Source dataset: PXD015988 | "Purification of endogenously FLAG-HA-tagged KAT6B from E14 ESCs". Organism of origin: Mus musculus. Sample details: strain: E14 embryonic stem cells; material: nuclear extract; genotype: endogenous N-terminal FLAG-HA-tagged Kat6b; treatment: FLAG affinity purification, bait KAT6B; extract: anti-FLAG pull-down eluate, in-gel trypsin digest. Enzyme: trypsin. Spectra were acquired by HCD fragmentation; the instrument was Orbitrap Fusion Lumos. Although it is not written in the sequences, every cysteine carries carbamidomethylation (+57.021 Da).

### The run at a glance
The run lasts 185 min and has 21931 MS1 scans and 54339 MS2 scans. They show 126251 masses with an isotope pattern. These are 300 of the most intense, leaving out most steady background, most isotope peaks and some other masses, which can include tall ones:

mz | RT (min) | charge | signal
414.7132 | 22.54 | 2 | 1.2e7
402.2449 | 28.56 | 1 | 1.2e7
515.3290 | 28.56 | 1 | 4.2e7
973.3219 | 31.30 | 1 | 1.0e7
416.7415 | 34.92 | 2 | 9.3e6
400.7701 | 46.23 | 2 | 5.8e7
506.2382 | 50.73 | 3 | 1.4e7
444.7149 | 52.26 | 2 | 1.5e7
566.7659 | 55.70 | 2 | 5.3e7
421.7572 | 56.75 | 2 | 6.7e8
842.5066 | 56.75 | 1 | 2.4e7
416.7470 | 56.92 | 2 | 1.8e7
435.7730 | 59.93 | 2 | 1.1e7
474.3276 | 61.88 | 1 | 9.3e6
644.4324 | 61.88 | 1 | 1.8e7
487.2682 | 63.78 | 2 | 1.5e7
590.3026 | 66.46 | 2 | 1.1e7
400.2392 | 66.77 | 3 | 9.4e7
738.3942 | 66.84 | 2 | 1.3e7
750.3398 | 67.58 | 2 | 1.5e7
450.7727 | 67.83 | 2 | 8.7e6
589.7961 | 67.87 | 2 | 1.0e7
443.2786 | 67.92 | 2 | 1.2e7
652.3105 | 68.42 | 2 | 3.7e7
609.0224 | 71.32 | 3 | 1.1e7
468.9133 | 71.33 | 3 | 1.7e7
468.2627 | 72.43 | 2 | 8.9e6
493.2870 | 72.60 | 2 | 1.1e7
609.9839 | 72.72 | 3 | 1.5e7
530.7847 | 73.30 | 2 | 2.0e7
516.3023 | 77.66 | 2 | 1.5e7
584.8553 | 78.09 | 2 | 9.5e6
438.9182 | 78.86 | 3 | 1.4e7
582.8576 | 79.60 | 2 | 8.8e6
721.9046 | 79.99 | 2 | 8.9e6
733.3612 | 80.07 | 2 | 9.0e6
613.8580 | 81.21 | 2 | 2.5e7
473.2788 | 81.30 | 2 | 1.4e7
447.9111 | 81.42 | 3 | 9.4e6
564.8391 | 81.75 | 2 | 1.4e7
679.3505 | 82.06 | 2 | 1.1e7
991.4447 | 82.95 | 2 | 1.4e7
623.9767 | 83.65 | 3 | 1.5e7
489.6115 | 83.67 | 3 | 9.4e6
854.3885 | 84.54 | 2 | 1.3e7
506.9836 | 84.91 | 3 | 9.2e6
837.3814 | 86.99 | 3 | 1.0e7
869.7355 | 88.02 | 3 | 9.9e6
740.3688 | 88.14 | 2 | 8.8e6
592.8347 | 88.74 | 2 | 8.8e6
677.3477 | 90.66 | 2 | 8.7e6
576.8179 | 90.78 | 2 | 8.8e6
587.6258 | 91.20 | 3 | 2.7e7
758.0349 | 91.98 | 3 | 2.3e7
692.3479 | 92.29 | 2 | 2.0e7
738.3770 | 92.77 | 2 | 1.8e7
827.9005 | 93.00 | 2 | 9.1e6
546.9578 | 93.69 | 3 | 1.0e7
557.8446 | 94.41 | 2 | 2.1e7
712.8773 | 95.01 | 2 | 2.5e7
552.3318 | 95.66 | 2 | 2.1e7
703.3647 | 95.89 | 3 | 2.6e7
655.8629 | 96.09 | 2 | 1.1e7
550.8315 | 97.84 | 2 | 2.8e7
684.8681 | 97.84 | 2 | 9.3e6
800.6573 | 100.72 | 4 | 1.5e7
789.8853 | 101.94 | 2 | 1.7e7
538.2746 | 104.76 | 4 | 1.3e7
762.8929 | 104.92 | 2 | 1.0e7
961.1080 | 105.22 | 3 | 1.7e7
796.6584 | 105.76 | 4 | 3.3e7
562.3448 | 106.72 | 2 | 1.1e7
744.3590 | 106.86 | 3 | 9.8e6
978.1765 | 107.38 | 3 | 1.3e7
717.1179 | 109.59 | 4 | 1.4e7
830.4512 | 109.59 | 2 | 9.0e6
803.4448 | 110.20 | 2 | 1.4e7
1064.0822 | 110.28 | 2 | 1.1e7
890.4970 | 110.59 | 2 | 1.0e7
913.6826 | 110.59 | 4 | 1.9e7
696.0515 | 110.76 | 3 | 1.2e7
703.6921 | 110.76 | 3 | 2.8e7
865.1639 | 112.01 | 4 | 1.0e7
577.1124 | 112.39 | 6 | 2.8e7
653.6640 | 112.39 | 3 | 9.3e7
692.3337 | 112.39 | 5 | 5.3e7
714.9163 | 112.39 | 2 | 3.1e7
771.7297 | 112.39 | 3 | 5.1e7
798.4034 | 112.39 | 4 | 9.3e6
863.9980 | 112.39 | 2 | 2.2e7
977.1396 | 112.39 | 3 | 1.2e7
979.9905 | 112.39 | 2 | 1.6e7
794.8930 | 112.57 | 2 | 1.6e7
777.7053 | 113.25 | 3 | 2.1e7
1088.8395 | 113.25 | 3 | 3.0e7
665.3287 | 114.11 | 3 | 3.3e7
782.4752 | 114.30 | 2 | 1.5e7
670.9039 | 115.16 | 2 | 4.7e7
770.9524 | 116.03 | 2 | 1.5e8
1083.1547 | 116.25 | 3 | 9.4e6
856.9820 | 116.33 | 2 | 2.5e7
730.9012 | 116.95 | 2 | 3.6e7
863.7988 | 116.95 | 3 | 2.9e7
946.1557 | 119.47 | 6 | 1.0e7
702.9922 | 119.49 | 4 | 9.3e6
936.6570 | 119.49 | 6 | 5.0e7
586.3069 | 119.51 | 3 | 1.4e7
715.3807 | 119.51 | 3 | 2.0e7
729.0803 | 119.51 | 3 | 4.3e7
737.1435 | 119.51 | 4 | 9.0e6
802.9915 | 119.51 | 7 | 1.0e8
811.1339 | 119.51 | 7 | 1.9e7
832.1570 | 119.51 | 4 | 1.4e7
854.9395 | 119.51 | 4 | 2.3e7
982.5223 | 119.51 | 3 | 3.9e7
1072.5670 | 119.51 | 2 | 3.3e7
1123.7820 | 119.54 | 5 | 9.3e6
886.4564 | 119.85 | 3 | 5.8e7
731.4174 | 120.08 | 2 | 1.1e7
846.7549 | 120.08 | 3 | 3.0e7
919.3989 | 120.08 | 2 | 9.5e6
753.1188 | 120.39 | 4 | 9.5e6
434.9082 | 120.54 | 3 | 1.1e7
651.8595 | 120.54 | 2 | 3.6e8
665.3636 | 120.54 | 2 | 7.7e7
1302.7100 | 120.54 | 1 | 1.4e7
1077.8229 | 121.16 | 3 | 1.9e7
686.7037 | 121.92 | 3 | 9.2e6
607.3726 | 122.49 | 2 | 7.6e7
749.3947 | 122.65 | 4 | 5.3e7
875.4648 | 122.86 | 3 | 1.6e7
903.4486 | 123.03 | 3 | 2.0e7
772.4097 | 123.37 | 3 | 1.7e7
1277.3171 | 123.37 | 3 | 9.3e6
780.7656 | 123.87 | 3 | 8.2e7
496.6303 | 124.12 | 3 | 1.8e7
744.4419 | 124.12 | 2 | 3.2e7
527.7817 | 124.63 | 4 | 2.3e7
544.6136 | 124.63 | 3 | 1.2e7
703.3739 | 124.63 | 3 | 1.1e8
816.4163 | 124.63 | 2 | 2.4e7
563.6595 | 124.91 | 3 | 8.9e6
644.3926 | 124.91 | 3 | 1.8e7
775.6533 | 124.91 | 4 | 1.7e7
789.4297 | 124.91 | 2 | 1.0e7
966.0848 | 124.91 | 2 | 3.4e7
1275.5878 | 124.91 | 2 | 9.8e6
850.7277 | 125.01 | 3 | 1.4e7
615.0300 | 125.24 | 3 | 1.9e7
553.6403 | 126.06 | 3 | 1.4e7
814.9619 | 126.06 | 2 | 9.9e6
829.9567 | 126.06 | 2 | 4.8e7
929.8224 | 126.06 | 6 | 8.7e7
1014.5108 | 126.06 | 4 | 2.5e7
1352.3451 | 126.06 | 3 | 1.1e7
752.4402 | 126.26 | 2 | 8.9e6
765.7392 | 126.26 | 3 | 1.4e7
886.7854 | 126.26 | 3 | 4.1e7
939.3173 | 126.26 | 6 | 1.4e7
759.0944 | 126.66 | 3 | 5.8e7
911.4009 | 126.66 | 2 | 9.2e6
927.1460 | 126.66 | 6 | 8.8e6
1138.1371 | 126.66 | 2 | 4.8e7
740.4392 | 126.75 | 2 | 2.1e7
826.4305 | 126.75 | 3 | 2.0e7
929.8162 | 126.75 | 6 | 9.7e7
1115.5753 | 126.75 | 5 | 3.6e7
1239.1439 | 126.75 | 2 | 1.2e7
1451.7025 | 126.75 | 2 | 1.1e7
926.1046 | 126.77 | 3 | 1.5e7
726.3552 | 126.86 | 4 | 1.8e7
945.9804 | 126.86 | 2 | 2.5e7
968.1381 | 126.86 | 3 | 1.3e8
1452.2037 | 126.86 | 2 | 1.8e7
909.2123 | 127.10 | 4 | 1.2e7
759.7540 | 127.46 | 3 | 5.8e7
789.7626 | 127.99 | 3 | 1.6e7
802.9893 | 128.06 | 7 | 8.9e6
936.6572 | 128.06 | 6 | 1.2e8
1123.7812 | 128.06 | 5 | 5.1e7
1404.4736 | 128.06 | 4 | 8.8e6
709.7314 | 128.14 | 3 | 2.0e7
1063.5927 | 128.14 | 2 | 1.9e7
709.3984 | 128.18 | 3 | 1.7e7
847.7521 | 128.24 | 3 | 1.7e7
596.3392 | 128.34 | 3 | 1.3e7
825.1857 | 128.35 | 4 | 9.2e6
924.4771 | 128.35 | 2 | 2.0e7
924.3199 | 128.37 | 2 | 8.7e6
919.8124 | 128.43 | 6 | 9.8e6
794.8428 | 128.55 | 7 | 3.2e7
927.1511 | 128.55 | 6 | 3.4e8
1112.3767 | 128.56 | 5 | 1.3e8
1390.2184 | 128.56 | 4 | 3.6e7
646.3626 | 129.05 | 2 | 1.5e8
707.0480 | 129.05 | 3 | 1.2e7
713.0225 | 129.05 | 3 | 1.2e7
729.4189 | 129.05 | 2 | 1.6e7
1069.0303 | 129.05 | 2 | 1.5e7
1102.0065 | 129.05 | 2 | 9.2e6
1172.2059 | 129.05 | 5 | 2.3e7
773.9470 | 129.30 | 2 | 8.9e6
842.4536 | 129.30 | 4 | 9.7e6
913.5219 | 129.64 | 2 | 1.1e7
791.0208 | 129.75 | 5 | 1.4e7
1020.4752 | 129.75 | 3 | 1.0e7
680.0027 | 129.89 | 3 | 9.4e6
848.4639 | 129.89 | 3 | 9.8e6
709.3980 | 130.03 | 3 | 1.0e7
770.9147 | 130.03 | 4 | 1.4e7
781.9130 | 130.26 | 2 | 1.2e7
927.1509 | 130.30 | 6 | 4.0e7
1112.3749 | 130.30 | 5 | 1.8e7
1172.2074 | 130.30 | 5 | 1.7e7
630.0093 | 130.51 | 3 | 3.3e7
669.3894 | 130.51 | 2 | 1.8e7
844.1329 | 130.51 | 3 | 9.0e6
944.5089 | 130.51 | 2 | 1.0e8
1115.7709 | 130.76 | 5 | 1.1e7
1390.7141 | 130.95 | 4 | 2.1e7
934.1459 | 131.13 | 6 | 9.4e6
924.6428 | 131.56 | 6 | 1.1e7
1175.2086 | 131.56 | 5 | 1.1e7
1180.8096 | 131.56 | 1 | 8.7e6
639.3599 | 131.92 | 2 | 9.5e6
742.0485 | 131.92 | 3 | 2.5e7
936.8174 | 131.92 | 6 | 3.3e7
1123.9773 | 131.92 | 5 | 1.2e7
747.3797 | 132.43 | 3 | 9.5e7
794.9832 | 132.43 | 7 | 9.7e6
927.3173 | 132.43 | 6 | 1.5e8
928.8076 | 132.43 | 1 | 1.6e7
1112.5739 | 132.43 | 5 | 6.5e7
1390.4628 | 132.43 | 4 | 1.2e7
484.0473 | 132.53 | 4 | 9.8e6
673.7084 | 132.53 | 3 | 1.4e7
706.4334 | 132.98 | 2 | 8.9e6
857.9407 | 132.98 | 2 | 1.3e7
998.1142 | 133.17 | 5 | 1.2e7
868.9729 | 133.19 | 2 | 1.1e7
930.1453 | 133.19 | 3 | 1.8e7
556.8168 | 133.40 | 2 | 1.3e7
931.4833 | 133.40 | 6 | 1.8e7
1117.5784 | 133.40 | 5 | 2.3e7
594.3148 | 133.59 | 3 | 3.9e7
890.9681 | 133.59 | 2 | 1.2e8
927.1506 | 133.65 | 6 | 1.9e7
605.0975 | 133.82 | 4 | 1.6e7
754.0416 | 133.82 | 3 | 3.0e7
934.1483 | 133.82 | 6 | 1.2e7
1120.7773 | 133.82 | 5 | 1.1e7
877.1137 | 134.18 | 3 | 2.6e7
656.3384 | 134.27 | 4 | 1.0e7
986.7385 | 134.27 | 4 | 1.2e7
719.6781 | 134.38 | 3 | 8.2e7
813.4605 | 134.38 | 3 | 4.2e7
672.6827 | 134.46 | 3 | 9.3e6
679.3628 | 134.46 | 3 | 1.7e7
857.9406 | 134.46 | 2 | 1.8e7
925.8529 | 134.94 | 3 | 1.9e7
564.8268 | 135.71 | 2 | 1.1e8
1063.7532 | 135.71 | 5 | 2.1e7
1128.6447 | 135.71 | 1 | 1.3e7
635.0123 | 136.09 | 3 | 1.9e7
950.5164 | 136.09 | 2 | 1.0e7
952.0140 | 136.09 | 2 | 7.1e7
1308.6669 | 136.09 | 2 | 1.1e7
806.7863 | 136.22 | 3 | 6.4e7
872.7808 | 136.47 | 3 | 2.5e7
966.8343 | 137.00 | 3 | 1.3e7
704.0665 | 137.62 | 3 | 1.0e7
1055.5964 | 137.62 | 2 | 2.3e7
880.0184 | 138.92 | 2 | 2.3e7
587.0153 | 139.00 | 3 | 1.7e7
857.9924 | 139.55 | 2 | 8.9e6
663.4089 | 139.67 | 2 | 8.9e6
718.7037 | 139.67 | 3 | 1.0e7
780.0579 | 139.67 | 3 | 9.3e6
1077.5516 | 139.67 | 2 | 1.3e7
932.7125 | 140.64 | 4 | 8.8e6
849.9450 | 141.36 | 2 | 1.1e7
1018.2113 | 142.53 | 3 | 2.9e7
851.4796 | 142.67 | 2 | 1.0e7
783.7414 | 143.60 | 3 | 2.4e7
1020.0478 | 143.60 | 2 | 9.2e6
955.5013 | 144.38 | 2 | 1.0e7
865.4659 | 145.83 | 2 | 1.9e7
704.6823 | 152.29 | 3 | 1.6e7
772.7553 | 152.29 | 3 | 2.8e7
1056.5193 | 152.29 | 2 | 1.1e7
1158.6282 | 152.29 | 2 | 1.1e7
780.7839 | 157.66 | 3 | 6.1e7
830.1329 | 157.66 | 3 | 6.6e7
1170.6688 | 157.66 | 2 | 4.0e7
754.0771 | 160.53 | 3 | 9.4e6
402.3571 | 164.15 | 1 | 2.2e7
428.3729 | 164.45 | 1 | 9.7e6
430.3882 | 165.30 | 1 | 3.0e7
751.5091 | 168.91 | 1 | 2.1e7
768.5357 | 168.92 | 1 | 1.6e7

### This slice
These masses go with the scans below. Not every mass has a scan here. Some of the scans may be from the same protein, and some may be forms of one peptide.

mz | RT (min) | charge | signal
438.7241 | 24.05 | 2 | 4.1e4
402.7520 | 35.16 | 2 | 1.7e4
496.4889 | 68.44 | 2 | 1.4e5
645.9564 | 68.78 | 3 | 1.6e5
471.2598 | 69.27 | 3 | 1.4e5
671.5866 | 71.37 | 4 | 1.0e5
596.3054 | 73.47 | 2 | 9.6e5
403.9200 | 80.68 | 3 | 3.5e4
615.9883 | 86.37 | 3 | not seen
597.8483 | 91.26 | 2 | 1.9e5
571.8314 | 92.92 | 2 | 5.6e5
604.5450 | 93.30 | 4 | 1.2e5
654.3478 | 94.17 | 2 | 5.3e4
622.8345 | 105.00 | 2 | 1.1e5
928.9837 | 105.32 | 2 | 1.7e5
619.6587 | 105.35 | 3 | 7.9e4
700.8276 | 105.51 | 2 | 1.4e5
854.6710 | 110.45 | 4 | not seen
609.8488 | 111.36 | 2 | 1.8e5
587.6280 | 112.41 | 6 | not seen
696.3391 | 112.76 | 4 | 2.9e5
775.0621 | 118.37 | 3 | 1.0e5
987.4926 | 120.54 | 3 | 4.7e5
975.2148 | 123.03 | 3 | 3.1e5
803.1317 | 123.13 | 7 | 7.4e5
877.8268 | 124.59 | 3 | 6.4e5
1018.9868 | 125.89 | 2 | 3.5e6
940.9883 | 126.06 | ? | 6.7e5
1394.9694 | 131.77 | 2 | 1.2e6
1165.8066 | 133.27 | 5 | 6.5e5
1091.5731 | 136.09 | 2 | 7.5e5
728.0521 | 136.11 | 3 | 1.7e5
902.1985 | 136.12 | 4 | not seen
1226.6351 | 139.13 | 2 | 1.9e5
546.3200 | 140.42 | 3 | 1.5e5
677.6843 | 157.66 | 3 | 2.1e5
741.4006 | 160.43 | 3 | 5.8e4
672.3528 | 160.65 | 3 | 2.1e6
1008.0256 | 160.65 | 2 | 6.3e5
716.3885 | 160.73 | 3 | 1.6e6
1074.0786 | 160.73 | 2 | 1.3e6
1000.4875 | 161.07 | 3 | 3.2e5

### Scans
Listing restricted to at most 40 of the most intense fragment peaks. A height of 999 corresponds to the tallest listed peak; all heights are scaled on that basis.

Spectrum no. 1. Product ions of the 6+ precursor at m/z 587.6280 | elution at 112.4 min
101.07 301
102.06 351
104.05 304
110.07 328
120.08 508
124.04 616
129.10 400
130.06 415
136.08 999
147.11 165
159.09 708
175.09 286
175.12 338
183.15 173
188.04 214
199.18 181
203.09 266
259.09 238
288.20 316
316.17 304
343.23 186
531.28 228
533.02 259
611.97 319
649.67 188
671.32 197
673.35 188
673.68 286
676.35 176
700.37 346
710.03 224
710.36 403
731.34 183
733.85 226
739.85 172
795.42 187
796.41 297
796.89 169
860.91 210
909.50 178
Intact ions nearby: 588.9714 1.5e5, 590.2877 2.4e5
Likeliest peptide: MALIQM[+15.9949]GSVEEAVQALIELHNHDLGENHHLR
Est. probability: 90%
Next best: nothing close
Fragment matches:
immonium Q: 101.07
immonium E: 102.06
immonium M: 104.05
immonium H: 110.07
a2: 175.09
y1: 175.12
b2: 203.09
y2: 288.20
b3: 316.17
y13^3: 531.28
y15^3: 611.97
y16^3: 649.67
y11^2: 671.32
y17^3: 673.35
y17^3+i: 673.68
y5: 676.35
y12-17^2: 731.34
y12^2: 739.85
y13^2: 796.41
y14^2: 860.91

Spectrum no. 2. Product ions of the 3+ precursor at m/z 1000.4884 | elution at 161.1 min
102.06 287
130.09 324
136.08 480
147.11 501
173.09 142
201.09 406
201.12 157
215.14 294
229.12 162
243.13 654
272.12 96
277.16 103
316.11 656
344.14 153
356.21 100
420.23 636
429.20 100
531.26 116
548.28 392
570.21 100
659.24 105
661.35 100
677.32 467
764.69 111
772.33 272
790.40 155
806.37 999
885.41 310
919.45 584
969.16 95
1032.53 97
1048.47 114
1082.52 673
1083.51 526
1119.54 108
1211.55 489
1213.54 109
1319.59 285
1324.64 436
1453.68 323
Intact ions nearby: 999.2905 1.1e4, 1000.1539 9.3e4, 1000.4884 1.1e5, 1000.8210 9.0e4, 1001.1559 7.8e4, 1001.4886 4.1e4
Likeliest peptide: AEDLDDLLYAAEILEIEYLEEQCLK as its M+1 isotope
Est. probability: 99%
Next best: nothing close
Fragment matches:
immonium E: 102.06
y1-17: 130.09
immonium Y: 136.08
y1: 147.11
a2: 173.09
b2: 201.09
DL-28 internal: 201.12
EI-28 internal: 215.14
DL internal: 229.12
EI internal: 243.13
AAE internal: 272.12
LY internal: 277.16
b3: 316.11
DLD internal: 344.14
EIL internal: 356.21
y3: 420.23
b4: 429.20
y4-17: 531.26
y4: 548.28
b6: 659.24
y5: 677.32
b7: 772.33
y6: 806.37
b8: 885.41
y7: 919.45
b9: 1048.47
y8: 1082.52
y9: 1211.55
b12: 1319.59
y10: 1324.64
y11: 1453.68

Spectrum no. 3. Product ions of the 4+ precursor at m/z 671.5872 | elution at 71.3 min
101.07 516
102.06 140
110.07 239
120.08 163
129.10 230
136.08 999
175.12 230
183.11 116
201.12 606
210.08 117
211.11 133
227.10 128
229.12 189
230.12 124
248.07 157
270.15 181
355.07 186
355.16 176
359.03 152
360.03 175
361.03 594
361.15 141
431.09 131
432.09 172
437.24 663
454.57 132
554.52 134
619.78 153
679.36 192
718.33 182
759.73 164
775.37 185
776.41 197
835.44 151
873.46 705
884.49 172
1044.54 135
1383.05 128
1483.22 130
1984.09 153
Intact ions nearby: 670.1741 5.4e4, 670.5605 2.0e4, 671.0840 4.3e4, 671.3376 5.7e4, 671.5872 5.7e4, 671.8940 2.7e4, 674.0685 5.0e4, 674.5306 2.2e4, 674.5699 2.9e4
Likeliest peptide: EVQPLHVVCPEQYTQPPPAQAHR as its M+2 isotope
Est. probability: 60%
Next best: nothing close
Fragment matches:
immonium Q: 101.07
a1: 102.06
immonium H: 110.07
immonium Y: 136.08
y1: 175.12
a2: 201.12
b2-18: 211.11
PE internal: 227.10
b2: 229.12
TQ internal: 230.12
PEQ internal: 355.16
y8^2: 437.24
y6: 679.36
y8: 873.46

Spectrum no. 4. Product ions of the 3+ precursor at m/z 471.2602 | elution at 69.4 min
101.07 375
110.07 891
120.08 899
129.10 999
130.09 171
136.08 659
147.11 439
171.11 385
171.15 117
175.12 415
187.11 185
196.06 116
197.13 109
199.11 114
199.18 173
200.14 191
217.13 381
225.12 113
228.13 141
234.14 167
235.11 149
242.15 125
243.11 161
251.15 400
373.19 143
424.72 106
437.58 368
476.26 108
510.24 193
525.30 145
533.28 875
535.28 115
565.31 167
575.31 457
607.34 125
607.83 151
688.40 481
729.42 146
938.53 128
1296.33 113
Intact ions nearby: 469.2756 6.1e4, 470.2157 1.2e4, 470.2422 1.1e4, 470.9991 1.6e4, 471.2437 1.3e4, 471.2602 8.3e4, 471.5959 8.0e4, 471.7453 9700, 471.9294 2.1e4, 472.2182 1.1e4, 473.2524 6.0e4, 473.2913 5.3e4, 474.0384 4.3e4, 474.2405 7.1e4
Likeliest peptide: TPFQHIINQVSK
Est. probability: 99%
Next best: nothing close
Fragment matches:
immonium Q: 101.07
immonium H: 110.07
immonium F: 120.08
y1-18: 129.10
y1-17: 130.09
y1: 147.11
a2: 171.11
b2: 199.11
y2: 234.14
PFQ internal: 373.19
y11^3: 437.58
b8^2: 476.26
PFQH internal: 510.24
y5: 575.31
y10^2: 607.34
y6: 688.40
y8: 938.53

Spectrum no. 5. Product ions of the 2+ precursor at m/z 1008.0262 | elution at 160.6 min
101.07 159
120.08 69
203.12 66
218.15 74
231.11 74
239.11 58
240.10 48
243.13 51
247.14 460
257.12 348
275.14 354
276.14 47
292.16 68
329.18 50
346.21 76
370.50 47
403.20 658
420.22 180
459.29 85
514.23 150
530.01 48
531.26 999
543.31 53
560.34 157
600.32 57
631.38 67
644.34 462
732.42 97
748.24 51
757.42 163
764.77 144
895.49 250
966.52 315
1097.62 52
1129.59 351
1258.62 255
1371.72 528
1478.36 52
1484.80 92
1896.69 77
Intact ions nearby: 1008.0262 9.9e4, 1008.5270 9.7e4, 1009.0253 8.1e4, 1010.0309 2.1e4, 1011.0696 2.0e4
Likeliest peptide: [+26.0157]-TFQQILEYAYTATLQAK
Est. probability: 90%
Next best: nothing close
Fragment matches:
immonium Q: 101.07
immonium F: 120.08
y2: 218.15
LE internal: 243.13
a2: 247.14
QQ internal: 257.12
b2: 275.14
y3-17: 329.18
y3: 346.21
b3: 403.20
y4: 459.29
b4-17: 514.23
b4: 531.26
y5-17: 543.31
y5: 560.34
y6: 631.38
b5: 644.34
y7: 732.42
b6: 757.42
y8: 895.49
y9: 966.52
y10: 1129.59
y11: 1258.62
y12: 1371.72
y13: 1484.80

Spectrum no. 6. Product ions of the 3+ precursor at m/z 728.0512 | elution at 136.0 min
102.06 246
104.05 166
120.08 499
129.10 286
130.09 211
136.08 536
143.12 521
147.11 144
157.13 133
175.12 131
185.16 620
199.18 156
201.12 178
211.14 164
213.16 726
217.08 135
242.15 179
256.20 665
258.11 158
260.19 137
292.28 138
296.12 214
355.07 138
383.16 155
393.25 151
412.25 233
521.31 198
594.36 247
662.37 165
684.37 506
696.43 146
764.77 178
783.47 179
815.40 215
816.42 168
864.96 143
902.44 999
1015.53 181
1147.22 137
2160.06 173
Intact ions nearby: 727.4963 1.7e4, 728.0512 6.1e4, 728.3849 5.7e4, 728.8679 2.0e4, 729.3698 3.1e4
Likeliest peptide: VILQLESPESALSMYNFLK
Est. probability: 99%
Next best: nothing close
Fragment matches:
immonium E: 102.06
immonium M: 104.05
immonium F: 120.08
y1-18: 129.10
y1-17: 130.09
immonium Y: 136.08
y1: 147.11
a2: 185.16
LS internal: 201.12
b2: 213.16
ES internal: 217.08
LQ internal: 242.15
y2: 260.19
y4: 521.31
y5: 684.37
b6: 696.43
b7: 783.47
y6: 815.40
y7: 902.44
y8: 1015.53

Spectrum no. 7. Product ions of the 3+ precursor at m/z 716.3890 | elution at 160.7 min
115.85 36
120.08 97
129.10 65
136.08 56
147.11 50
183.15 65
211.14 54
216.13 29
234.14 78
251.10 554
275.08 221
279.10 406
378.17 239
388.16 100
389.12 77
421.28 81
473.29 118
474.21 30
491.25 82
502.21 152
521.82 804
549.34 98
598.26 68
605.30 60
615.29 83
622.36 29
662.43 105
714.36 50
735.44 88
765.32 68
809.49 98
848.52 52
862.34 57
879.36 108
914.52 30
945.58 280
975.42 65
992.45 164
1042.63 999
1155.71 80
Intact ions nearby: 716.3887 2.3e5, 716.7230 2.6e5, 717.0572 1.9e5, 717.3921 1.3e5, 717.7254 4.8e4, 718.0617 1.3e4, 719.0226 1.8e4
Likeliest peptide: DYVLNCNILPPLLQLFSK
Est. probability: 99%
Next best: nothing close
Fragment matches:
immonium F: 120.08
y1-18: 129.10
immonium Y: 136.08
y1: 147.11
LP-28 internal: 183.15
LP internal: 211.14
y2-18: 216.13
y2: 234.14
a2: 251.10
NC internal: 275.08
b2: 279.10
b3: 378.17
LNC internal: 388.16
NCN internal: 389.12
ILPP internal: 421.28
y8^2: 473.29
b4: 491.25
LNCN internal: 502.21
y9^2: 521.82
PPLLQ internal: 549.34
b5: 605.30
y5: 622.36
y6: 735.44
b6: 765.32
y7: 848.52
b7-17: 862.34
b7: 879.36
y8: 945.58
b8-17: 975.42
b8: 992.45
y9: 1042.63
y10: 1155.71

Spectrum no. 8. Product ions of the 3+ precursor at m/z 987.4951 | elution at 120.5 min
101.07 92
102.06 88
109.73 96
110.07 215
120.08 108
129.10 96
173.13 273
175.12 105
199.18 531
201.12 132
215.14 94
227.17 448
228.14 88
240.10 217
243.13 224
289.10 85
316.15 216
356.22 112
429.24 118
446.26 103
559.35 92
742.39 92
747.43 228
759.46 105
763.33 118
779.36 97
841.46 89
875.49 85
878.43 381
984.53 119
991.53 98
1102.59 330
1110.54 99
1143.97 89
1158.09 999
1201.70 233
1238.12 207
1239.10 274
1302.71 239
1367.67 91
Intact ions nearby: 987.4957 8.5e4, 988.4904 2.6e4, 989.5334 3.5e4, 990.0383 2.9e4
Likeliest peptide: LLEQCPPAQLHGPLDALTQLGNCAWR as its M+2 isotope
Est. probability: 60%
Next best: nothing close
Fragment matches:
immonium Q: 101.07
immonium E: 102.06
immonium H: 110.07
y1: 175.12
a2: 199.18
b2: 227.17
b3: 356.22
y6: 763.33
y21^2: 1158.09

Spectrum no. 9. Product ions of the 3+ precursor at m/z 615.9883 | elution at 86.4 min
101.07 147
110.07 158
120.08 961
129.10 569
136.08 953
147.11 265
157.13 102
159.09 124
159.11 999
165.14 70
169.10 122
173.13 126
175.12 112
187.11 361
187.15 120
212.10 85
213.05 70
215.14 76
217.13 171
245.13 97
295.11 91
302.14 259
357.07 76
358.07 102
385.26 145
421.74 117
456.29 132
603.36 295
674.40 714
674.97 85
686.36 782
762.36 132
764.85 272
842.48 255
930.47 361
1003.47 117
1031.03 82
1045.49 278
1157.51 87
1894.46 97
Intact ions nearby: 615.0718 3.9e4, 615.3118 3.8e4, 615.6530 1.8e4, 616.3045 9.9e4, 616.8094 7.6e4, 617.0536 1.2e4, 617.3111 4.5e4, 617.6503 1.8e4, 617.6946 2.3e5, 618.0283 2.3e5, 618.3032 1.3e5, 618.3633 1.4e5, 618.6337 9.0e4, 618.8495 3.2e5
Likeliest peptide: KPECVFQNPAAFAPLR as its M+1 isotope
Est. probability: 90%
Next best: nothing close
Fragment matches:
immonium Q: 101.07
immonium F: 120.08
b3-18^2: 169.10
y1: 175.12
y3: 385.26
y8^2: 421.74
y4: 456.29
y5: 603.36
y6: 674.40
y8: 842.48
b8: 1003.47

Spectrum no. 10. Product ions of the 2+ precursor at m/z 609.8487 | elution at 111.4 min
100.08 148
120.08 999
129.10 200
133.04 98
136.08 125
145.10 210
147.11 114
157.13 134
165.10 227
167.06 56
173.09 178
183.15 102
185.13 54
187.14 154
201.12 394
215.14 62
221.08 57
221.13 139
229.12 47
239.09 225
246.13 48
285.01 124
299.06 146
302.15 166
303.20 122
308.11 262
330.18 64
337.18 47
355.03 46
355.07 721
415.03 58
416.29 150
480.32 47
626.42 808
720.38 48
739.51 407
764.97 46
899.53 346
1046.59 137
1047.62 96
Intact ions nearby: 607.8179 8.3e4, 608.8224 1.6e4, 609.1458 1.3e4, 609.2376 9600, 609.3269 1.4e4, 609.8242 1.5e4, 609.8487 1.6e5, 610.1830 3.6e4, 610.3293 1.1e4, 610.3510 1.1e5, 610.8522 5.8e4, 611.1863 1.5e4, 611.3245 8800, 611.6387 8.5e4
Likeliest peptide: ATFCLPILGVK
Est. probability: 99%
Next best: nothing close
Fragment matches:
immonium F: 120.08
y1-18: 129.10
immonium C(cam): 133.04
a2: 145.10
y1: 147.11
b2: 173.09
b3-18: 302.15
y3: 303.20
FC internal: 308.11
y4: 416.29
PILGV internal: 480.32
y6: 626.42
y7: 739.51
y8: 899.53

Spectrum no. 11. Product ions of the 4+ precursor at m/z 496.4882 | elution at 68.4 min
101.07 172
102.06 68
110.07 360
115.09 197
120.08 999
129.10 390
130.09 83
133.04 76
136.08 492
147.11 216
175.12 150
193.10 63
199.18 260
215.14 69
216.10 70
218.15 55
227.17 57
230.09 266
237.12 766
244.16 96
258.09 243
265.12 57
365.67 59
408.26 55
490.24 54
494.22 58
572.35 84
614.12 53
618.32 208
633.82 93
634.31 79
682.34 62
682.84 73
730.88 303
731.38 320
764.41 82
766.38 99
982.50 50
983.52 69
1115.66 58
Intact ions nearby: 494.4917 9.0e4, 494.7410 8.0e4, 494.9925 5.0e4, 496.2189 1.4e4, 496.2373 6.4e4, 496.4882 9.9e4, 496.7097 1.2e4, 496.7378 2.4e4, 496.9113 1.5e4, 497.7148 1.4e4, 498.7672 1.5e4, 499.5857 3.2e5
Likeliest peptide: TYPCPPHFNHLGSDLAR as its M+1 isotope
Est. probability: 90%
Next best: nothing close
Fragment matches:
immonium H: 110.07
immonium F: 120.08
immonium C(cam): 133.04
immonium Y: 136.08
y1: 175.12
PC-28 internal: 230.09
a2: 237.12
PC internal: 258.09
b2: 265.12
y6: 618.32
y11^2: 633.82
y12^2: 682.34
y12^2+i: 682.84
y13^2: 730.88
y13^2+i: 731.38
y9: 982.50

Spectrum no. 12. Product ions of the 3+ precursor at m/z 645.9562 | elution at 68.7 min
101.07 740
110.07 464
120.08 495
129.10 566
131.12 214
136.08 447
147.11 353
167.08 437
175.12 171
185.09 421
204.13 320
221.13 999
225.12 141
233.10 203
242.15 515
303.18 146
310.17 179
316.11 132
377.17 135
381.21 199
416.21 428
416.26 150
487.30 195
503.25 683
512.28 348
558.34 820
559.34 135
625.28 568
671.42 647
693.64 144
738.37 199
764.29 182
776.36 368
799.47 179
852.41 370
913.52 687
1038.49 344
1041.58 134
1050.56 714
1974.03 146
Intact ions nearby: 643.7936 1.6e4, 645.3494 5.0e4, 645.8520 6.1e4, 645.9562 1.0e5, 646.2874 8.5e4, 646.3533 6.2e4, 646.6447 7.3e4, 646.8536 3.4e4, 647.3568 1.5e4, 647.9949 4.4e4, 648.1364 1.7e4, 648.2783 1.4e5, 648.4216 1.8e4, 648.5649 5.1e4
Likeliest peptide: EMIQHCVDANIDEAYK
Est. probability: 90%
Next best: nothing close
Fragment matches:
immonium Q: 101.07
immonium H: 110.07
y1-18: 129.10
immonium Y: 136.08
y1: 147.11
a2: 233.10
y2: 310.17
DEA internal: 316.11
y3: 381.21
y5: 625.28
y6: 738.37
y7: 852.41
y9: 1038.49

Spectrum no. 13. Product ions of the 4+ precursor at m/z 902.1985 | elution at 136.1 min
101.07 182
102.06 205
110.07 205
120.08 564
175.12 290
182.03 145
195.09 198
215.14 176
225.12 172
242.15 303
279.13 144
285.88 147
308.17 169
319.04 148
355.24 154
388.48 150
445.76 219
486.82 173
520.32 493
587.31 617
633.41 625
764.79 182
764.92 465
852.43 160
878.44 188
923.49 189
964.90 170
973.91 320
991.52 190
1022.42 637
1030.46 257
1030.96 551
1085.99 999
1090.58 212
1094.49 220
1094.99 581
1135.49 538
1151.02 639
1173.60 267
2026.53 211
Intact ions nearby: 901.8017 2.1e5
Likeliest peptide: GHIVLLQEAETLIQIEEDSTHIICDNDETLR as its M+1 isotope
Est. probability: 90%
Next best: nothing close
Fragment matches:
immonium Q: 101.07
immonium E: 102.06
immonium H: 110.07
y1: 175.12
b2: 195.09
TL internal: 215.14
LQ internal: 242.15
b3: 308.17
b8^2: 445.76
b5: 520.32
b11-18^2: 587.31
b6: 633.41
b14-17^2: 764.92
y16-18^2: 964.90
y16^2: 973.91
y8: 1022.42
y17^2: 1030.46
y17^2+i: 1030.96
y18-17^2: 1085.99
b10: 1090.58
y18^2: 1094.49
y18^2+i: 1094.99
y9: 1135.49
y19^2: 1151.02
b11-18: 1173.60

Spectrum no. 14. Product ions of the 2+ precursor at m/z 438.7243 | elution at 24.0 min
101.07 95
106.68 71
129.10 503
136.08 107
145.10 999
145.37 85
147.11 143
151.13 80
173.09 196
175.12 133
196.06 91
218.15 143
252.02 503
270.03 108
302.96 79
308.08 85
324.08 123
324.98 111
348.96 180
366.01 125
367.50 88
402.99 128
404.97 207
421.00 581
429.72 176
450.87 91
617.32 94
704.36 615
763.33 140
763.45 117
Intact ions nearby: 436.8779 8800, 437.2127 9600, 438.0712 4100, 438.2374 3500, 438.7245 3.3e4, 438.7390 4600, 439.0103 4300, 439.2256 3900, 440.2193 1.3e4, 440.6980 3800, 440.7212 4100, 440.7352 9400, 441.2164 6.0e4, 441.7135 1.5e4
Likeliest peptide: TASGNVEAK
Est. probability: 98%
Next best: nothing close
Fragment matches:
y1-18: 129.10
a2: 145.10
y1: 147.11
b2: 173.09
y2: 218.15
precursor-18^2: 429.72
y6: 617.32
y7: 704.36

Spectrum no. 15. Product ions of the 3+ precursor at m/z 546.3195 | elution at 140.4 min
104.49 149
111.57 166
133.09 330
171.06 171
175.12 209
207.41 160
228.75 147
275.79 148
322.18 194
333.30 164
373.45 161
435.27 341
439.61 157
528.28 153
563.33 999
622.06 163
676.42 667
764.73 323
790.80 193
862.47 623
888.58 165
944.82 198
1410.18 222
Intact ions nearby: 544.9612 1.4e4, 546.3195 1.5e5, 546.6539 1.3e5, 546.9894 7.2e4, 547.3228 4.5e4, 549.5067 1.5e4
Likeliest peptide: VNGHLLDLVLQIFR
Est. probability: 99%
Next best: nothing close
Fragment matches:
y1: 175.12
y2: 322.18
y3: 435.27
y4: 563.33
y5: 676.42
b8: 862.47
y7: 888.58

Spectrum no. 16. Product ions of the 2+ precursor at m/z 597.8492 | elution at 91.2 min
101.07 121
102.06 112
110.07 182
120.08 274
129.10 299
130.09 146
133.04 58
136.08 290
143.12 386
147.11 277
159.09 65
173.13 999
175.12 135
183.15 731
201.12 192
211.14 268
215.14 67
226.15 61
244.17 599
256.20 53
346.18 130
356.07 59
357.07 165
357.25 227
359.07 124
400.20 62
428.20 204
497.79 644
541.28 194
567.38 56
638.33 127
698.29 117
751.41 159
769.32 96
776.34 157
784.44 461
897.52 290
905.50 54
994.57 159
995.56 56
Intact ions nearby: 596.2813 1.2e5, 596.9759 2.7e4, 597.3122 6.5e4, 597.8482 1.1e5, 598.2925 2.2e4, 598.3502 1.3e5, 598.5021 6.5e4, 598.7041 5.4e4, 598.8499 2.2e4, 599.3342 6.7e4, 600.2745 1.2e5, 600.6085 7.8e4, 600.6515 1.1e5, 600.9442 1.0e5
Likeliest peptide: SIPLGCPLLPK
Est. probability: 99%
Next best: nothing close
Fragment matches:
y1-18: 129.10
y1-17: 130.09
immonium C(cam): 133.04
y1: 147.11
a2: 173.13
IP-28 internal: 183.15
b2: 201.12
IP internal: 211.14
y2-18: 226.15
y2: 244.17
y3: 357.25
PLGC internal: 428.20
y9^2: 497.79
y5: 567.38
PLGCPL internal: 638.33
y7: 784.44
y8: 897.52
y9: 994.57

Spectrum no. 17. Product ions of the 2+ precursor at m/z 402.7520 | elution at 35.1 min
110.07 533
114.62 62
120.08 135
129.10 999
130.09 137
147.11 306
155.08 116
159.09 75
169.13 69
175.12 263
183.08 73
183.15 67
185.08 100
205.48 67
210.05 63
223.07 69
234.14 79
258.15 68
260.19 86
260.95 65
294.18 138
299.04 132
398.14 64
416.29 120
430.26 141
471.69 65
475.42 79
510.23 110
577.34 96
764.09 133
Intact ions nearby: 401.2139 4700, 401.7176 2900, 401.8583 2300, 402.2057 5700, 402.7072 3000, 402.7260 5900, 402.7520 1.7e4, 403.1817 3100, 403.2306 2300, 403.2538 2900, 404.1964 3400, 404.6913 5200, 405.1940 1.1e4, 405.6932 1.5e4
Likeliest peptide: KVFPVSK
Est. probability: 95%
Next best: nothing close
Fragment matches:
immonium F: 120.08
y1-18: 129.10
y1-17: 130.09
y1: 147.11
y2: 234.14
y4: 430.26
y5: 577.34

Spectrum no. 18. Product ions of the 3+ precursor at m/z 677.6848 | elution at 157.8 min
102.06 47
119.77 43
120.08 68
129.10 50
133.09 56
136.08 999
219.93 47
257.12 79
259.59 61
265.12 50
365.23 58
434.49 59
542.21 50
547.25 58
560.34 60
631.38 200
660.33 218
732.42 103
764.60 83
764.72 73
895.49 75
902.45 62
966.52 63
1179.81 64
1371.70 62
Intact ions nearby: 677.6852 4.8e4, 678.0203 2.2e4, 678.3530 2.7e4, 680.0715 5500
Compared with scan 5, the neutral mass is about 15.99 Da heavier. Shared peaks include that scan's y5, y6, y7, y8, y9 and y12. Moved by the same mass: that scan's b4 to 547.25, b5 to 660.33.
Likeliest peptide: [+42.0106]-TFQQILEYAYTATLQAK
Est. probability: 80%
Next best: nothing close
Fragment matches:
immonium E: 102.06
immonium F: 120.08
y1-18: 129.10
immonium Y: 136.08
QQ internal: 257.12
YT internal: 265.12
b4: 547.25
y5: 560.34
y6: 631.38
b5: 660.33
y7: 732.42
y8: 895.49
b7: 902.45
y9: 966.52
y12: 1371.70

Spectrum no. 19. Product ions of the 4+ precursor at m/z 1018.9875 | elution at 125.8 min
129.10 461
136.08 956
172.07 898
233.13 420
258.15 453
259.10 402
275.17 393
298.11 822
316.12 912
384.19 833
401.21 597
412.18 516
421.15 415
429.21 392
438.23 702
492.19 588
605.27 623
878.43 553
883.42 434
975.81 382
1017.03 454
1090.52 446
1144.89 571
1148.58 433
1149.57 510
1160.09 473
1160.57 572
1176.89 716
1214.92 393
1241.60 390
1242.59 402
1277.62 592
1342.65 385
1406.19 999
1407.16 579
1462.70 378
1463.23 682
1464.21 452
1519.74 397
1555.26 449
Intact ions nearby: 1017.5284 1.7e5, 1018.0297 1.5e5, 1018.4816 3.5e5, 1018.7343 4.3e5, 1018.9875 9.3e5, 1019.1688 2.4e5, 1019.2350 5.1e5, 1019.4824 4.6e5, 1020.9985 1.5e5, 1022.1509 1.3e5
Likeliest peptide: NGSGINPYCALIEEAYGLDKIEFLQSHENQEIYQK as its M+2 isotope
Est. probability: 25%
Next best: NGSGINPYCALIEEAYGLDKIEFLQSHEN[+0.9840]QEIYQK as its M+1 isotope (25%); NGSGIN[+0.9840]PYCALIEEAYGLDKIEFLQSHENQEIYQK as its M+1 isotope (20%); NGSGINPYCALIEEAYGLDKIEFLQ[+0.9840]SHENQEIYQK as its M+1 isotope (5%)
Fragment matches under the best match:
y1-18: 129.10
immonium Y: 136.08
b2: 172.07
y2-17: 258.15
b3: 259.10
y2: 275.17
b4-18: 298.11
b4: 316.12
a5: 401.21
b5-17: 412.18
PYC internal: 421.15
b5: 429.21
y3: 438.23
PYCA internal: 492.19
PYCAL internal: 605.27
y19^2: 1160.09
y29^3: 1176.89
y30^3: 1214.92
y20^2: 1241.60
b12-18: 1242.59
y23^2: 1406.19
y24^2: 1462.70

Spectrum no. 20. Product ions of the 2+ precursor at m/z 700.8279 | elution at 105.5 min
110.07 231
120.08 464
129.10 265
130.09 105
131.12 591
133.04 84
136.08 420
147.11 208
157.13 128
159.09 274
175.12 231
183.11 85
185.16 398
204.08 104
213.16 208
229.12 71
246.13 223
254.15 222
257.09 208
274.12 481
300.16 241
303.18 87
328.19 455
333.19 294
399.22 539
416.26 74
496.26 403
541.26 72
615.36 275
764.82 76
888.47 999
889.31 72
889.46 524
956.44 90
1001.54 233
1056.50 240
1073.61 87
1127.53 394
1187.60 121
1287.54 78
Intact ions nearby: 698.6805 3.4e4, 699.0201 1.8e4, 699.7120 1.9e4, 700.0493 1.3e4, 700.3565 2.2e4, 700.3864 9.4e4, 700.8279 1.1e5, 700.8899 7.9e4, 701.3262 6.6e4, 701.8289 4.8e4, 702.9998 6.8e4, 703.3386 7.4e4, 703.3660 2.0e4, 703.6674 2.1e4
Likeliest peptide: LCATCWLYWK
Est. probability: 99%
Next best: nothing close
Fragment matches:
y1-18: 129.10
y1-17: 130.09
immonium C(cam): 133.04
immonium Y: 136.08
y1: 147.11
immonium W: 159.09
a2: 246.13
b2: 274.12
y2: 333.19
y3: 496.26
y7: 1056.50
y8: 1127.53
Another precursor seems to contribute: VLDAIWSGAALGAR/2 at m/z 700.39, with y1 175.12, b2 213.16, y3 303.18, b3 328.19, b4 399.22, y4 416.26, y7 615.36, y9 888.47

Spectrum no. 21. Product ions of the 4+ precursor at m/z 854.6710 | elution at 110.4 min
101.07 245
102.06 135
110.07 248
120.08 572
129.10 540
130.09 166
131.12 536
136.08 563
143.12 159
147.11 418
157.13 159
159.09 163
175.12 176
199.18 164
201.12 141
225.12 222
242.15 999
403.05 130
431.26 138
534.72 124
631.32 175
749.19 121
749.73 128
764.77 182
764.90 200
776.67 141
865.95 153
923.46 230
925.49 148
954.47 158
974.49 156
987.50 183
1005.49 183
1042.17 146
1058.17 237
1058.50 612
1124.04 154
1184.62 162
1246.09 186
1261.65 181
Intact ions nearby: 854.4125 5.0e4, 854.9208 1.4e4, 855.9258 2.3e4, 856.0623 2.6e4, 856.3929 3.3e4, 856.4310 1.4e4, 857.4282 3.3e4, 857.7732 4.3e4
Likeliest peptide: LQCSLDAHEICLQDIQLDPDRSLFDQGVK as its M+2 isotope
Est. probability: 90%
Next best: nothing close
Fragment matches:
immonium Q: 101.07
immonium E: 102.06
immonium H: 110.07
immonium F: 120.08
y1-18: 129.10
y1-17: 130.09
y1: 147.11
SL internal: 201.12
b2-17: 225.12
b2: 242.15
y4: 431.26
y11^2: 631.32
y15^2: 865.95
y16^2: 923.46
y17^2: 987.50
y27^3: 1058.17
y27^3+i: 1058.50
y19^2: 1124.04
y11: 1261.65

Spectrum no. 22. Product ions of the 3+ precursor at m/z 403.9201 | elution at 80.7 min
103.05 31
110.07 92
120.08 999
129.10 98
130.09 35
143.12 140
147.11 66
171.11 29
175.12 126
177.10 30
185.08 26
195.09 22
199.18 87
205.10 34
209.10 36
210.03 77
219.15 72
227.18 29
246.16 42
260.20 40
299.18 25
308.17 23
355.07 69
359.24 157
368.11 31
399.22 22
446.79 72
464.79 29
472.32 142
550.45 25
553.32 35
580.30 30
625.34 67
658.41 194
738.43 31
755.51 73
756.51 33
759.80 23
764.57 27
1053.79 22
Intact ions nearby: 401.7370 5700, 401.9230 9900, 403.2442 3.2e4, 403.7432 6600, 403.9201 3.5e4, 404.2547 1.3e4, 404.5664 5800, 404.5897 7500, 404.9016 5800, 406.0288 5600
Likeliest peptide: FVAHGLIILAR
Est. probability: 99%
Next best: nothing close
Fragment matches:
immonium H: 110.07
immonium F: 120.08
VA-28 internal: 143.12
VA internal: 171.11
y1: 175.12
HG internal: 195.09
LI-28 internal: 199.18
AH internal: 209.10
a2: 219.15
LI internal: 227.18
y2: 246.16
VAH internal: 308.17
y3: 359.24
y8^2: 446.79
y4: 472.32
b6: 625.34
b7: 738.43
y7: 755.51

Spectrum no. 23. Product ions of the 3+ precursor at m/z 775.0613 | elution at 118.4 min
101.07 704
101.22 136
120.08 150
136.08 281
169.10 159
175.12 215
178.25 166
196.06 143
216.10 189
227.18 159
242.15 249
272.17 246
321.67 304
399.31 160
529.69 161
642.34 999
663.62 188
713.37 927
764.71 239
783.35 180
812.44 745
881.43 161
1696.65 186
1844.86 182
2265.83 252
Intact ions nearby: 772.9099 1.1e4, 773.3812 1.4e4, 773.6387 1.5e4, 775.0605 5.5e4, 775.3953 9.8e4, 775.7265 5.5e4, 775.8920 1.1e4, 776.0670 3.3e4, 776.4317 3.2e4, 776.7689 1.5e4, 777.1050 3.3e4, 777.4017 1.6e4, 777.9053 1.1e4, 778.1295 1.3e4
Likeliest peptide: YSQYLQLLASDTQVAPCLPR
Est. probability: 90%
Next best: nothing close
Fragment matches:
immonium Q: 101.07
immonium Y: 136.08
AP internal: 169.10
y1: 175.12
SQ internal: 216.10
LL internal: 227.18
LQ internal: 242.15
y2: 272.17
y5^2: 321.67
y5: 642.34
y6: 713.37
b6: 783.35
y7: 812.44

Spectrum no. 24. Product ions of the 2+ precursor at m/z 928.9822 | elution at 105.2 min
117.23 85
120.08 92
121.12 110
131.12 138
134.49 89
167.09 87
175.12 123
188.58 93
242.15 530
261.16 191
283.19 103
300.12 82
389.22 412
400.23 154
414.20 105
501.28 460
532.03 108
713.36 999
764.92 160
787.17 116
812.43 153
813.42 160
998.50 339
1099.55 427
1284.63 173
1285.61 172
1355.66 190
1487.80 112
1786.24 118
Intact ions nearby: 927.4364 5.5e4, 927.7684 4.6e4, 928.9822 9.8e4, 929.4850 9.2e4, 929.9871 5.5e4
Likeliest peptide: LQFLAGQTWVPDTPQR
Est. probability: 99%
Next best: nothing close
Fragment matches:
immonium F: 120.08
y1: 175.12
b2: 242.15
FL internal: 261.16
b3: 389.22
y3: 400.23
y4: 501.28
y6: 713.36
y7: 812.43
y7+i: 813.42
y8: 998.50
y9: 1099.55
y11: 1284.63
y12: 1355.66

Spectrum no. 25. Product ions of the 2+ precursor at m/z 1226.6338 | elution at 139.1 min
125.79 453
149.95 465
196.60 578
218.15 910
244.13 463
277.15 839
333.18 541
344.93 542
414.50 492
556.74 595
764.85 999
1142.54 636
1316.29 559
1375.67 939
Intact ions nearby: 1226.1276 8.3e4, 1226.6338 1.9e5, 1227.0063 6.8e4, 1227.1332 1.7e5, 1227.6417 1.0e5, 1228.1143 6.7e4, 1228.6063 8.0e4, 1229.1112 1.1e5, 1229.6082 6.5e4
Likeliest peptide: YLVELGCIKPLCDLLTVMDAK as its M+1 isotope
Est. probability: 60%
Next best: nothing close
Fragment matches:
y2: 218.15
b2: 277.15
y3: 333.18
y12: 1375.67

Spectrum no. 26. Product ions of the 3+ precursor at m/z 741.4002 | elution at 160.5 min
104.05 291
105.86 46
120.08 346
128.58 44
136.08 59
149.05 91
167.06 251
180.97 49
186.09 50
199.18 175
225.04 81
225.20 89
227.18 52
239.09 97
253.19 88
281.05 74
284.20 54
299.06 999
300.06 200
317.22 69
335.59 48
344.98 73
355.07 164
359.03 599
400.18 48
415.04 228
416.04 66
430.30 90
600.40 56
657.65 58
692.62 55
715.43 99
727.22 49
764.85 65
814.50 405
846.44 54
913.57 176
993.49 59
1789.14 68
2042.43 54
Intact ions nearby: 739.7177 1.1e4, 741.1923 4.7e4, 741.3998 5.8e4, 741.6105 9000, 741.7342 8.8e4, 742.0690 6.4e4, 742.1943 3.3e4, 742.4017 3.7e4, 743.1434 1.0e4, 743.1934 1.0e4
Likeliest peptide: IIGINGDYFANMVVDAVLAVK
Est. probability: 99%
Next best: nothing close
Fragment matches:
immonium M: 104.05
immonium F: 120.08
immonium Y: 136.08
a2: 199.18
b2: 227.18
b3: 284.20
y3: 317.22
INGD internal: 400.18
y4: 430.30
y6: 600.40
y7: 715.43
y8: 814.50
b8: 846.44
y9: 913.57
b9: 993.49

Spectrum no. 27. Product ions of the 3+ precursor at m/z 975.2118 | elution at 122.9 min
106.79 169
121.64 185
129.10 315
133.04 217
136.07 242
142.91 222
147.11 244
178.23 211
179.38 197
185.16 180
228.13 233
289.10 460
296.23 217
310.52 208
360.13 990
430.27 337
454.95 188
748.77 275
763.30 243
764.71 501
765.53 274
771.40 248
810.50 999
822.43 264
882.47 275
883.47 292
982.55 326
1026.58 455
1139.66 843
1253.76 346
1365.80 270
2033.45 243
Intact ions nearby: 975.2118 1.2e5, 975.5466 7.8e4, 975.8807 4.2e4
Likeliest peptide: CQALGVITEKETQVILLDTPGIISPVK as its M+1 isotope
Est. probability: 90%
Next best: nothing close
Fragment matches:
y1-18: 129.10
a1: 133.04
y1: 147.11
QV internal: 228.13
b2: 289.10
b3: 360.13
y4: 430.27
y8: 810.50
b16-18^2: 883.47
y10: 1026.58
y11: 1139.66

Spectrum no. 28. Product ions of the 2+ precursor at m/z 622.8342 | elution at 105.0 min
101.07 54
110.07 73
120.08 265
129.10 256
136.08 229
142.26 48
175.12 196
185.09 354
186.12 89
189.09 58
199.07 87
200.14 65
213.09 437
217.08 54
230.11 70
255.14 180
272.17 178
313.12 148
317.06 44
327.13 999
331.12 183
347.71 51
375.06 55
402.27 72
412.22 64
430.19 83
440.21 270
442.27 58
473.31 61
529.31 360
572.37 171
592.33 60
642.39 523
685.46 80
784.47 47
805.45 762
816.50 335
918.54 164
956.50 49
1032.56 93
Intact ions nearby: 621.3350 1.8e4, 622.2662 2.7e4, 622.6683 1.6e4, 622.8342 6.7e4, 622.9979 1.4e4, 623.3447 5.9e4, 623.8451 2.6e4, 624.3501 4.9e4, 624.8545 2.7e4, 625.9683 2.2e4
Likeliest peptide: NPDLSQTSKVR
Est. probability: 35%
Next best: nothing close
Fragment matches:
immonium Q: 101.07
y1: 175.12
b3: 327.13
a4: 412.22
b4: 440.21
y7: 805.45
y8: 918.54

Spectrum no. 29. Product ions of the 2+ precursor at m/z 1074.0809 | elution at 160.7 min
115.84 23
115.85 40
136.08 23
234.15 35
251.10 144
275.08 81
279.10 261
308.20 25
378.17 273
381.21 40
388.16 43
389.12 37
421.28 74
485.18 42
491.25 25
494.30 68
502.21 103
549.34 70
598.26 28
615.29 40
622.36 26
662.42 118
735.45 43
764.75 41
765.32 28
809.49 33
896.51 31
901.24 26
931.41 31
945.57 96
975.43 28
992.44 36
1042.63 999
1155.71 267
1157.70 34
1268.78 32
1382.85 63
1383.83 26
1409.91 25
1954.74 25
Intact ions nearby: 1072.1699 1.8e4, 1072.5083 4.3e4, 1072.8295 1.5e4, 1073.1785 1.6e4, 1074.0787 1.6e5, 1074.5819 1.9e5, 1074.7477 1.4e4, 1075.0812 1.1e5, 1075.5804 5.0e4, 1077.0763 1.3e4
Same neutral mass as scan 7, in a different charge state and at about the same time. Shared peaks include scan 7's b6, b8, y2, y5, y6, y8, y9 and y10.
Likeliest peptide: DYVLNCNILPPLLQLFSK
Est. probability: 99%
Next best: nothing close
Fragment matches:
immonium Y: 136.08
y2: 234.15
a2: 251.10
NC internal: 275.08
b2: 279.10
LPP internal: 308.20
b3: 378.17
y3: 381.21
LNC internal: 388.16
ILPP internal: 421.28
b4: 491.25
y4: 494.30
LNCN internal: 502.21
PPLLQ internal: 549.34
y5: 622.36
PPLLQL internal: 662.42
y6: 735.45
b6: 765.32
y8: 945.57
b8-17: 975.43
b8: 992.44
y9: 1042.63
y10: 1155.71
y11: 1268.78
y12: 1382.85

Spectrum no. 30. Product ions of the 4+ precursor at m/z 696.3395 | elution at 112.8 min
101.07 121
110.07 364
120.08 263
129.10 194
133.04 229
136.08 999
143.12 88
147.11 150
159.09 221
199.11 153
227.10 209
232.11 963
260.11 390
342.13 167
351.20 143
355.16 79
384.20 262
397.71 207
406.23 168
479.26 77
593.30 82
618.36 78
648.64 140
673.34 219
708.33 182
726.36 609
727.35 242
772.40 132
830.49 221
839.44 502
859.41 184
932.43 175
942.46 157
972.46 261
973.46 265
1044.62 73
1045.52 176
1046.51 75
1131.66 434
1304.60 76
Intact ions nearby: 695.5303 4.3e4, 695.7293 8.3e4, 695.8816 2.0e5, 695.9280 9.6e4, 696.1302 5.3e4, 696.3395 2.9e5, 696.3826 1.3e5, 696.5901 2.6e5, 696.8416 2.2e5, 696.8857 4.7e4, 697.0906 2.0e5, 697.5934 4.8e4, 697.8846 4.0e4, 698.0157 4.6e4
Likeliest peptide: FVHLDNLPEDGLQCVLCVGHQFGK
Est. probability: 99%
Next best: nothing close
Fragment matches:
immonium Q: 101.07
immonium H: 110.07
immonium F: 120.08
y1-18: 129.10
immonium C(cam): 133.04
y1: 147.11
PE-28 internal: 199.11
PE internal: 227.10
CV-28 internal: 232.11
CV internal: 260.11
PED internal: 342.13
y3: 351.20
b3: 384.20
y4: 479.26
y17^3: 648.64
y6: 673.34
b6-18: 708.33
b6: 726.36
y7: 772.40
b7: 839.44
y15^2: 859.41
y8: 932.43
y17^2: 972.46
y9: 1045.52
b18-18^2: 1046.51
y11: 1304.60

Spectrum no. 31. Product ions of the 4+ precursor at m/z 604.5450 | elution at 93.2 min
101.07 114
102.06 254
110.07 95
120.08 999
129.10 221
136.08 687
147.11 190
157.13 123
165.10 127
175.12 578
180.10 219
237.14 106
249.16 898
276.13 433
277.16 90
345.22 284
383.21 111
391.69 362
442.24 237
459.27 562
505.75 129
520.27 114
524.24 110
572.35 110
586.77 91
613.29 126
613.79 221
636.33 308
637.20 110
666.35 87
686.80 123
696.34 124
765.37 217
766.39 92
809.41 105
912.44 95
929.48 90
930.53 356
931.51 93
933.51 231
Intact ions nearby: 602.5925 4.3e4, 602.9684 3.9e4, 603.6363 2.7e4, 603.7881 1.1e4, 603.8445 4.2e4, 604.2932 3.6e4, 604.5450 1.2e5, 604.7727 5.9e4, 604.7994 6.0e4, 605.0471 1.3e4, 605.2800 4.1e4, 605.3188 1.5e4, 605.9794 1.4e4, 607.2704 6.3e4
Likeliest peptide: LAGTLCDVVIM[+15.9949]VDSQEFHAHR as its M+1 isotope
Est. probability: 90%
Next best: nothing close
Fragment matches:
immonium Q: 101.07
immonium E: 102.06
immonium H: 110.07
immonium F: 120.08
a2: 157.13
y1: 175.12
y3: 383.21
y4: 520.27
y10^2: 613.29
y10^2+i: 613.79
y11^2: 686.80
b9: 929.48

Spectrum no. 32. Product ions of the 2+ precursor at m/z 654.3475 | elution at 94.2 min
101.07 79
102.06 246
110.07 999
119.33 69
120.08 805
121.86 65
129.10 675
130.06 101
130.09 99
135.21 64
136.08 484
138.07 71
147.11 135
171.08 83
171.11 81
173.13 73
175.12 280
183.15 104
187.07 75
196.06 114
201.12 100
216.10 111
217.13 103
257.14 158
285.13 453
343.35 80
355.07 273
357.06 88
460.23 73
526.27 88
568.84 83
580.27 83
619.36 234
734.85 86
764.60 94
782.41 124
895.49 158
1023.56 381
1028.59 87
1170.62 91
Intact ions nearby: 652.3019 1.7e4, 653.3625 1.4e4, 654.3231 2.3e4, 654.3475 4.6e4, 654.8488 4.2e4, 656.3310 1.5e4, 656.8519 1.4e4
Likeliest peptide: HFQIYPFSLR
Est. probability: 99%
Next best: nothing close
Fragment matches:
immonium Q: 101.07
immonium H: 110.07
immonium F: 120.08
immonium Y: 136.08
SL-28 internal: 173.13
y1: 175.12
SL internal: 201.12
a2: 257.14
b2: 285.13
b4: 526.27
y5: 619.36
y6: 782.41
y7: 895.49
y8: 1023.56
y9: 1170.62

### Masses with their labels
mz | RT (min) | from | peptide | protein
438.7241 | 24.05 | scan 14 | TASGNVEAK | Mta3
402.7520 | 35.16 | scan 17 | KVFPVSK | Eral1
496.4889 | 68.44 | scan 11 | TYPCPPHFNHLGSDLAR as its M+1 isotope | Polrmt
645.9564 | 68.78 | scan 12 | EMIQHCVDANIDEAYK | Rfc2
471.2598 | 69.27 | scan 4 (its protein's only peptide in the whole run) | TPFQHIINQVSK | Ttk (rests on one peptide)
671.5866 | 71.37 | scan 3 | EVQPLHVVCPEQYTQPPPAQAHR as its M+2 isotope (uncertain) | Ints9, if the peptide is right
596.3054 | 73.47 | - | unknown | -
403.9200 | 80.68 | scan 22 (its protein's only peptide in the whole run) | FVAHGLIILAR | Top3a (rests on one peptide)
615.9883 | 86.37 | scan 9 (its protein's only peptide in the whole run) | KPECVFQNPAAFAPLR as its M+1 isotope | Ttk (rests on one peptide)
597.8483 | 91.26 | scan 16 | SIPLGCPLLPK | Akap1
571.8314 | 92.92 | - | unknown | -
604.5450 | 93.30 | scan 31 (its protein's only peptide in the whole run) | LAGTLCDVVIM[+15.9949]VDSQEFHAHR as its M+1 isotope | Zbtb16 (rests on one peptide)
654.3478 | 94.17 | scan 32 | HFQIYPFSLR | Selenoi
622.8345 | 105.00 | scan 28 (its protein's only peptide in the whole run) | NPDLSQTSKVR (only a guess) | Znf592, if the peptide is right (rests on one peptide)
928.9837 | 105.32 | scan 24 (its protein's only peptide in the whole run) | LQFLAGQTWVPDTPQR | Dppa2 (rests on one peptide)
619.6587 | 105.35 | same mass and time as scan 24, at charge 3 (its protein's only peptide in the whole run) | LQFLAGQTWVPDTPQR | Dppa2 (rests on one peptide)
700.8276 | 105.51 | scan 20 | LCATCWLYWK | Mta3
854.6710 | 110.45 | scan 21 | LQCSLDAHEICLQDIQLDPDRSLFDQGVK as its M+2 isotope | Gabpa
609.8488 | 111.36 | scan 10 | ATFCLPILGVK | Nsa2
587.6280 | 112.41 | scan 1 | MALIQM[+15.9949]GSVEEAVQALIELHNHDLGENHHLR | Ptbp1
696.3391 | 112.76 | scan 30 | FVHLDNLPEDGLQCVLCVGHQFGK | Znf638
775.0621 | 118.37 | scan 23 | YSQYLQLLASDTQVAPCLPR | Polrmt
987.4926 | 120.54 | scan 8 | LLEQCPPAQLHGPLDALTQLGNCAWR as its M+2 isotope (uncertain) | Polrmt, if the peptide is right
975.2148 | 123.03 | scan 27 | CQALGVITEKETQVILLDTPGIISPVK as its M+1 isotope | Eral1
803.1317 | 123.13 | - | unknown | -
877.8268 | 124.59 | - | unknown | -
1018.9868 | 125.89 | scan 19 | NGSGINPYCALIEEAYGLDKIEFLQSHENQEIYQK as its M+2 isotope (only a guess) | Kpna1, if the peptide is right
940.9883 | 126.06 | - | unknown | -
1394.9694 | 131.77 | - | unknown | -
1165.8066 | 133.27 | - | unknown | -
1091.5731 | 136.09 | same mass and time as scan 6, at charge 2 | VILQLESPESALSMYNFLK | Znf638
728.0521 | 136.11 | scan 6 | VILQLESPESALSMYNFLK | Znf638
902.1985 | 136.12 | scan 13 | GHIVLLQEAETLIQIEEDSTHIICDNDETLR as its M+1 isotope | Ints9
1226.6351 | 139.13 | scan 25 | YLVELGCIKPLCDLLTVMDAK as its M+1 isotope (uncertain) | Kpna1, if the peptide is right
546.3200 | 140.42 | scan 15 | VNGHLLDLVLQIFR | Polrmt
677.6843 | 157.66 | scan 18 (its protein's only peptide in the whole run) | [+42.0106]-TFQQILEYAYTATLQAK (uncertain) | Zbtb16, if the peptide is right (rests on one peptide)
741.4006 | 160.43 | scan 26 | IIGINGDYFANMVVDAVLAVK | Tcp1
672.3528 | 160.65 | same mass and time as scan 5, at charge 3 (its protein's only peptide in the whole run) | [+26.0157]-TFQQILEYAYTATLQAK | Zbtb16 (rests on one peptide)
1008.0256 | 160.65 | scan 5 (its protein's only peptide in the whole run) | [+26.0157]-TFQQILEYAYTATLQAK | Zbtb16 (rests on one peptide)
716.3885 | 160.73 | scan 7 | DYVLNCNILPPLLQLFSK | Kpna1
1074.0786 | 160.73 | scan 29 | DYVLNCNILPPLLQLFSK | Kpna1
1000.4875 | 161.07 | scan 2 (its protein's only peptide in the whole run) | AEDLDDLLYAAEILEIEYLEEQCLK as its M+1 isotope | Zbtb16 (rests on one peptide)

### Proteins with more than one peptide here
- Scans 2, 5 and 31: 3 peptides of Zinc finger and BTB domain containing 16 (Zbtb16, Q3UQ17). These scans cover residues 29-49 and 79-120 of its 673 residues. Scan 18 may belong here too.
- Scans 4 and 9: 2 peptides of Dual specificity protein kinase TTK (Ttk, P35761). These scans cover residues 407-422 and 731-742 of its 856 residues.
- Scans 6 and 30: 2 peptides of Zinc finger protein 638 (Znf638, Q61464). These scans cover residues 1007-1030 and 1043-1061 of its 1960 residues.
- Scans 11, 15 and 23: 3 peptides of DNA-directed RNA polymerase, mitochondrial (Polrmt, Q8BKF1). These scans cover residues 502-521, 680-693 and 777-793 of its 1207 residues. Scan 8 may belong here too.
- Scans 14 and 20: 2 peptides of Metastasis-associated protein MTA3 (Mta3, Q924K8). These scans cover residues 33-41 and 400-409 of its 591 residues.
- Scans 17 and 27: 2 peptides of GTPase Era, mitochondrial (Eral1, Q9CZU4). These scans cover residues 137-143 and 150-176 of its 437 residues.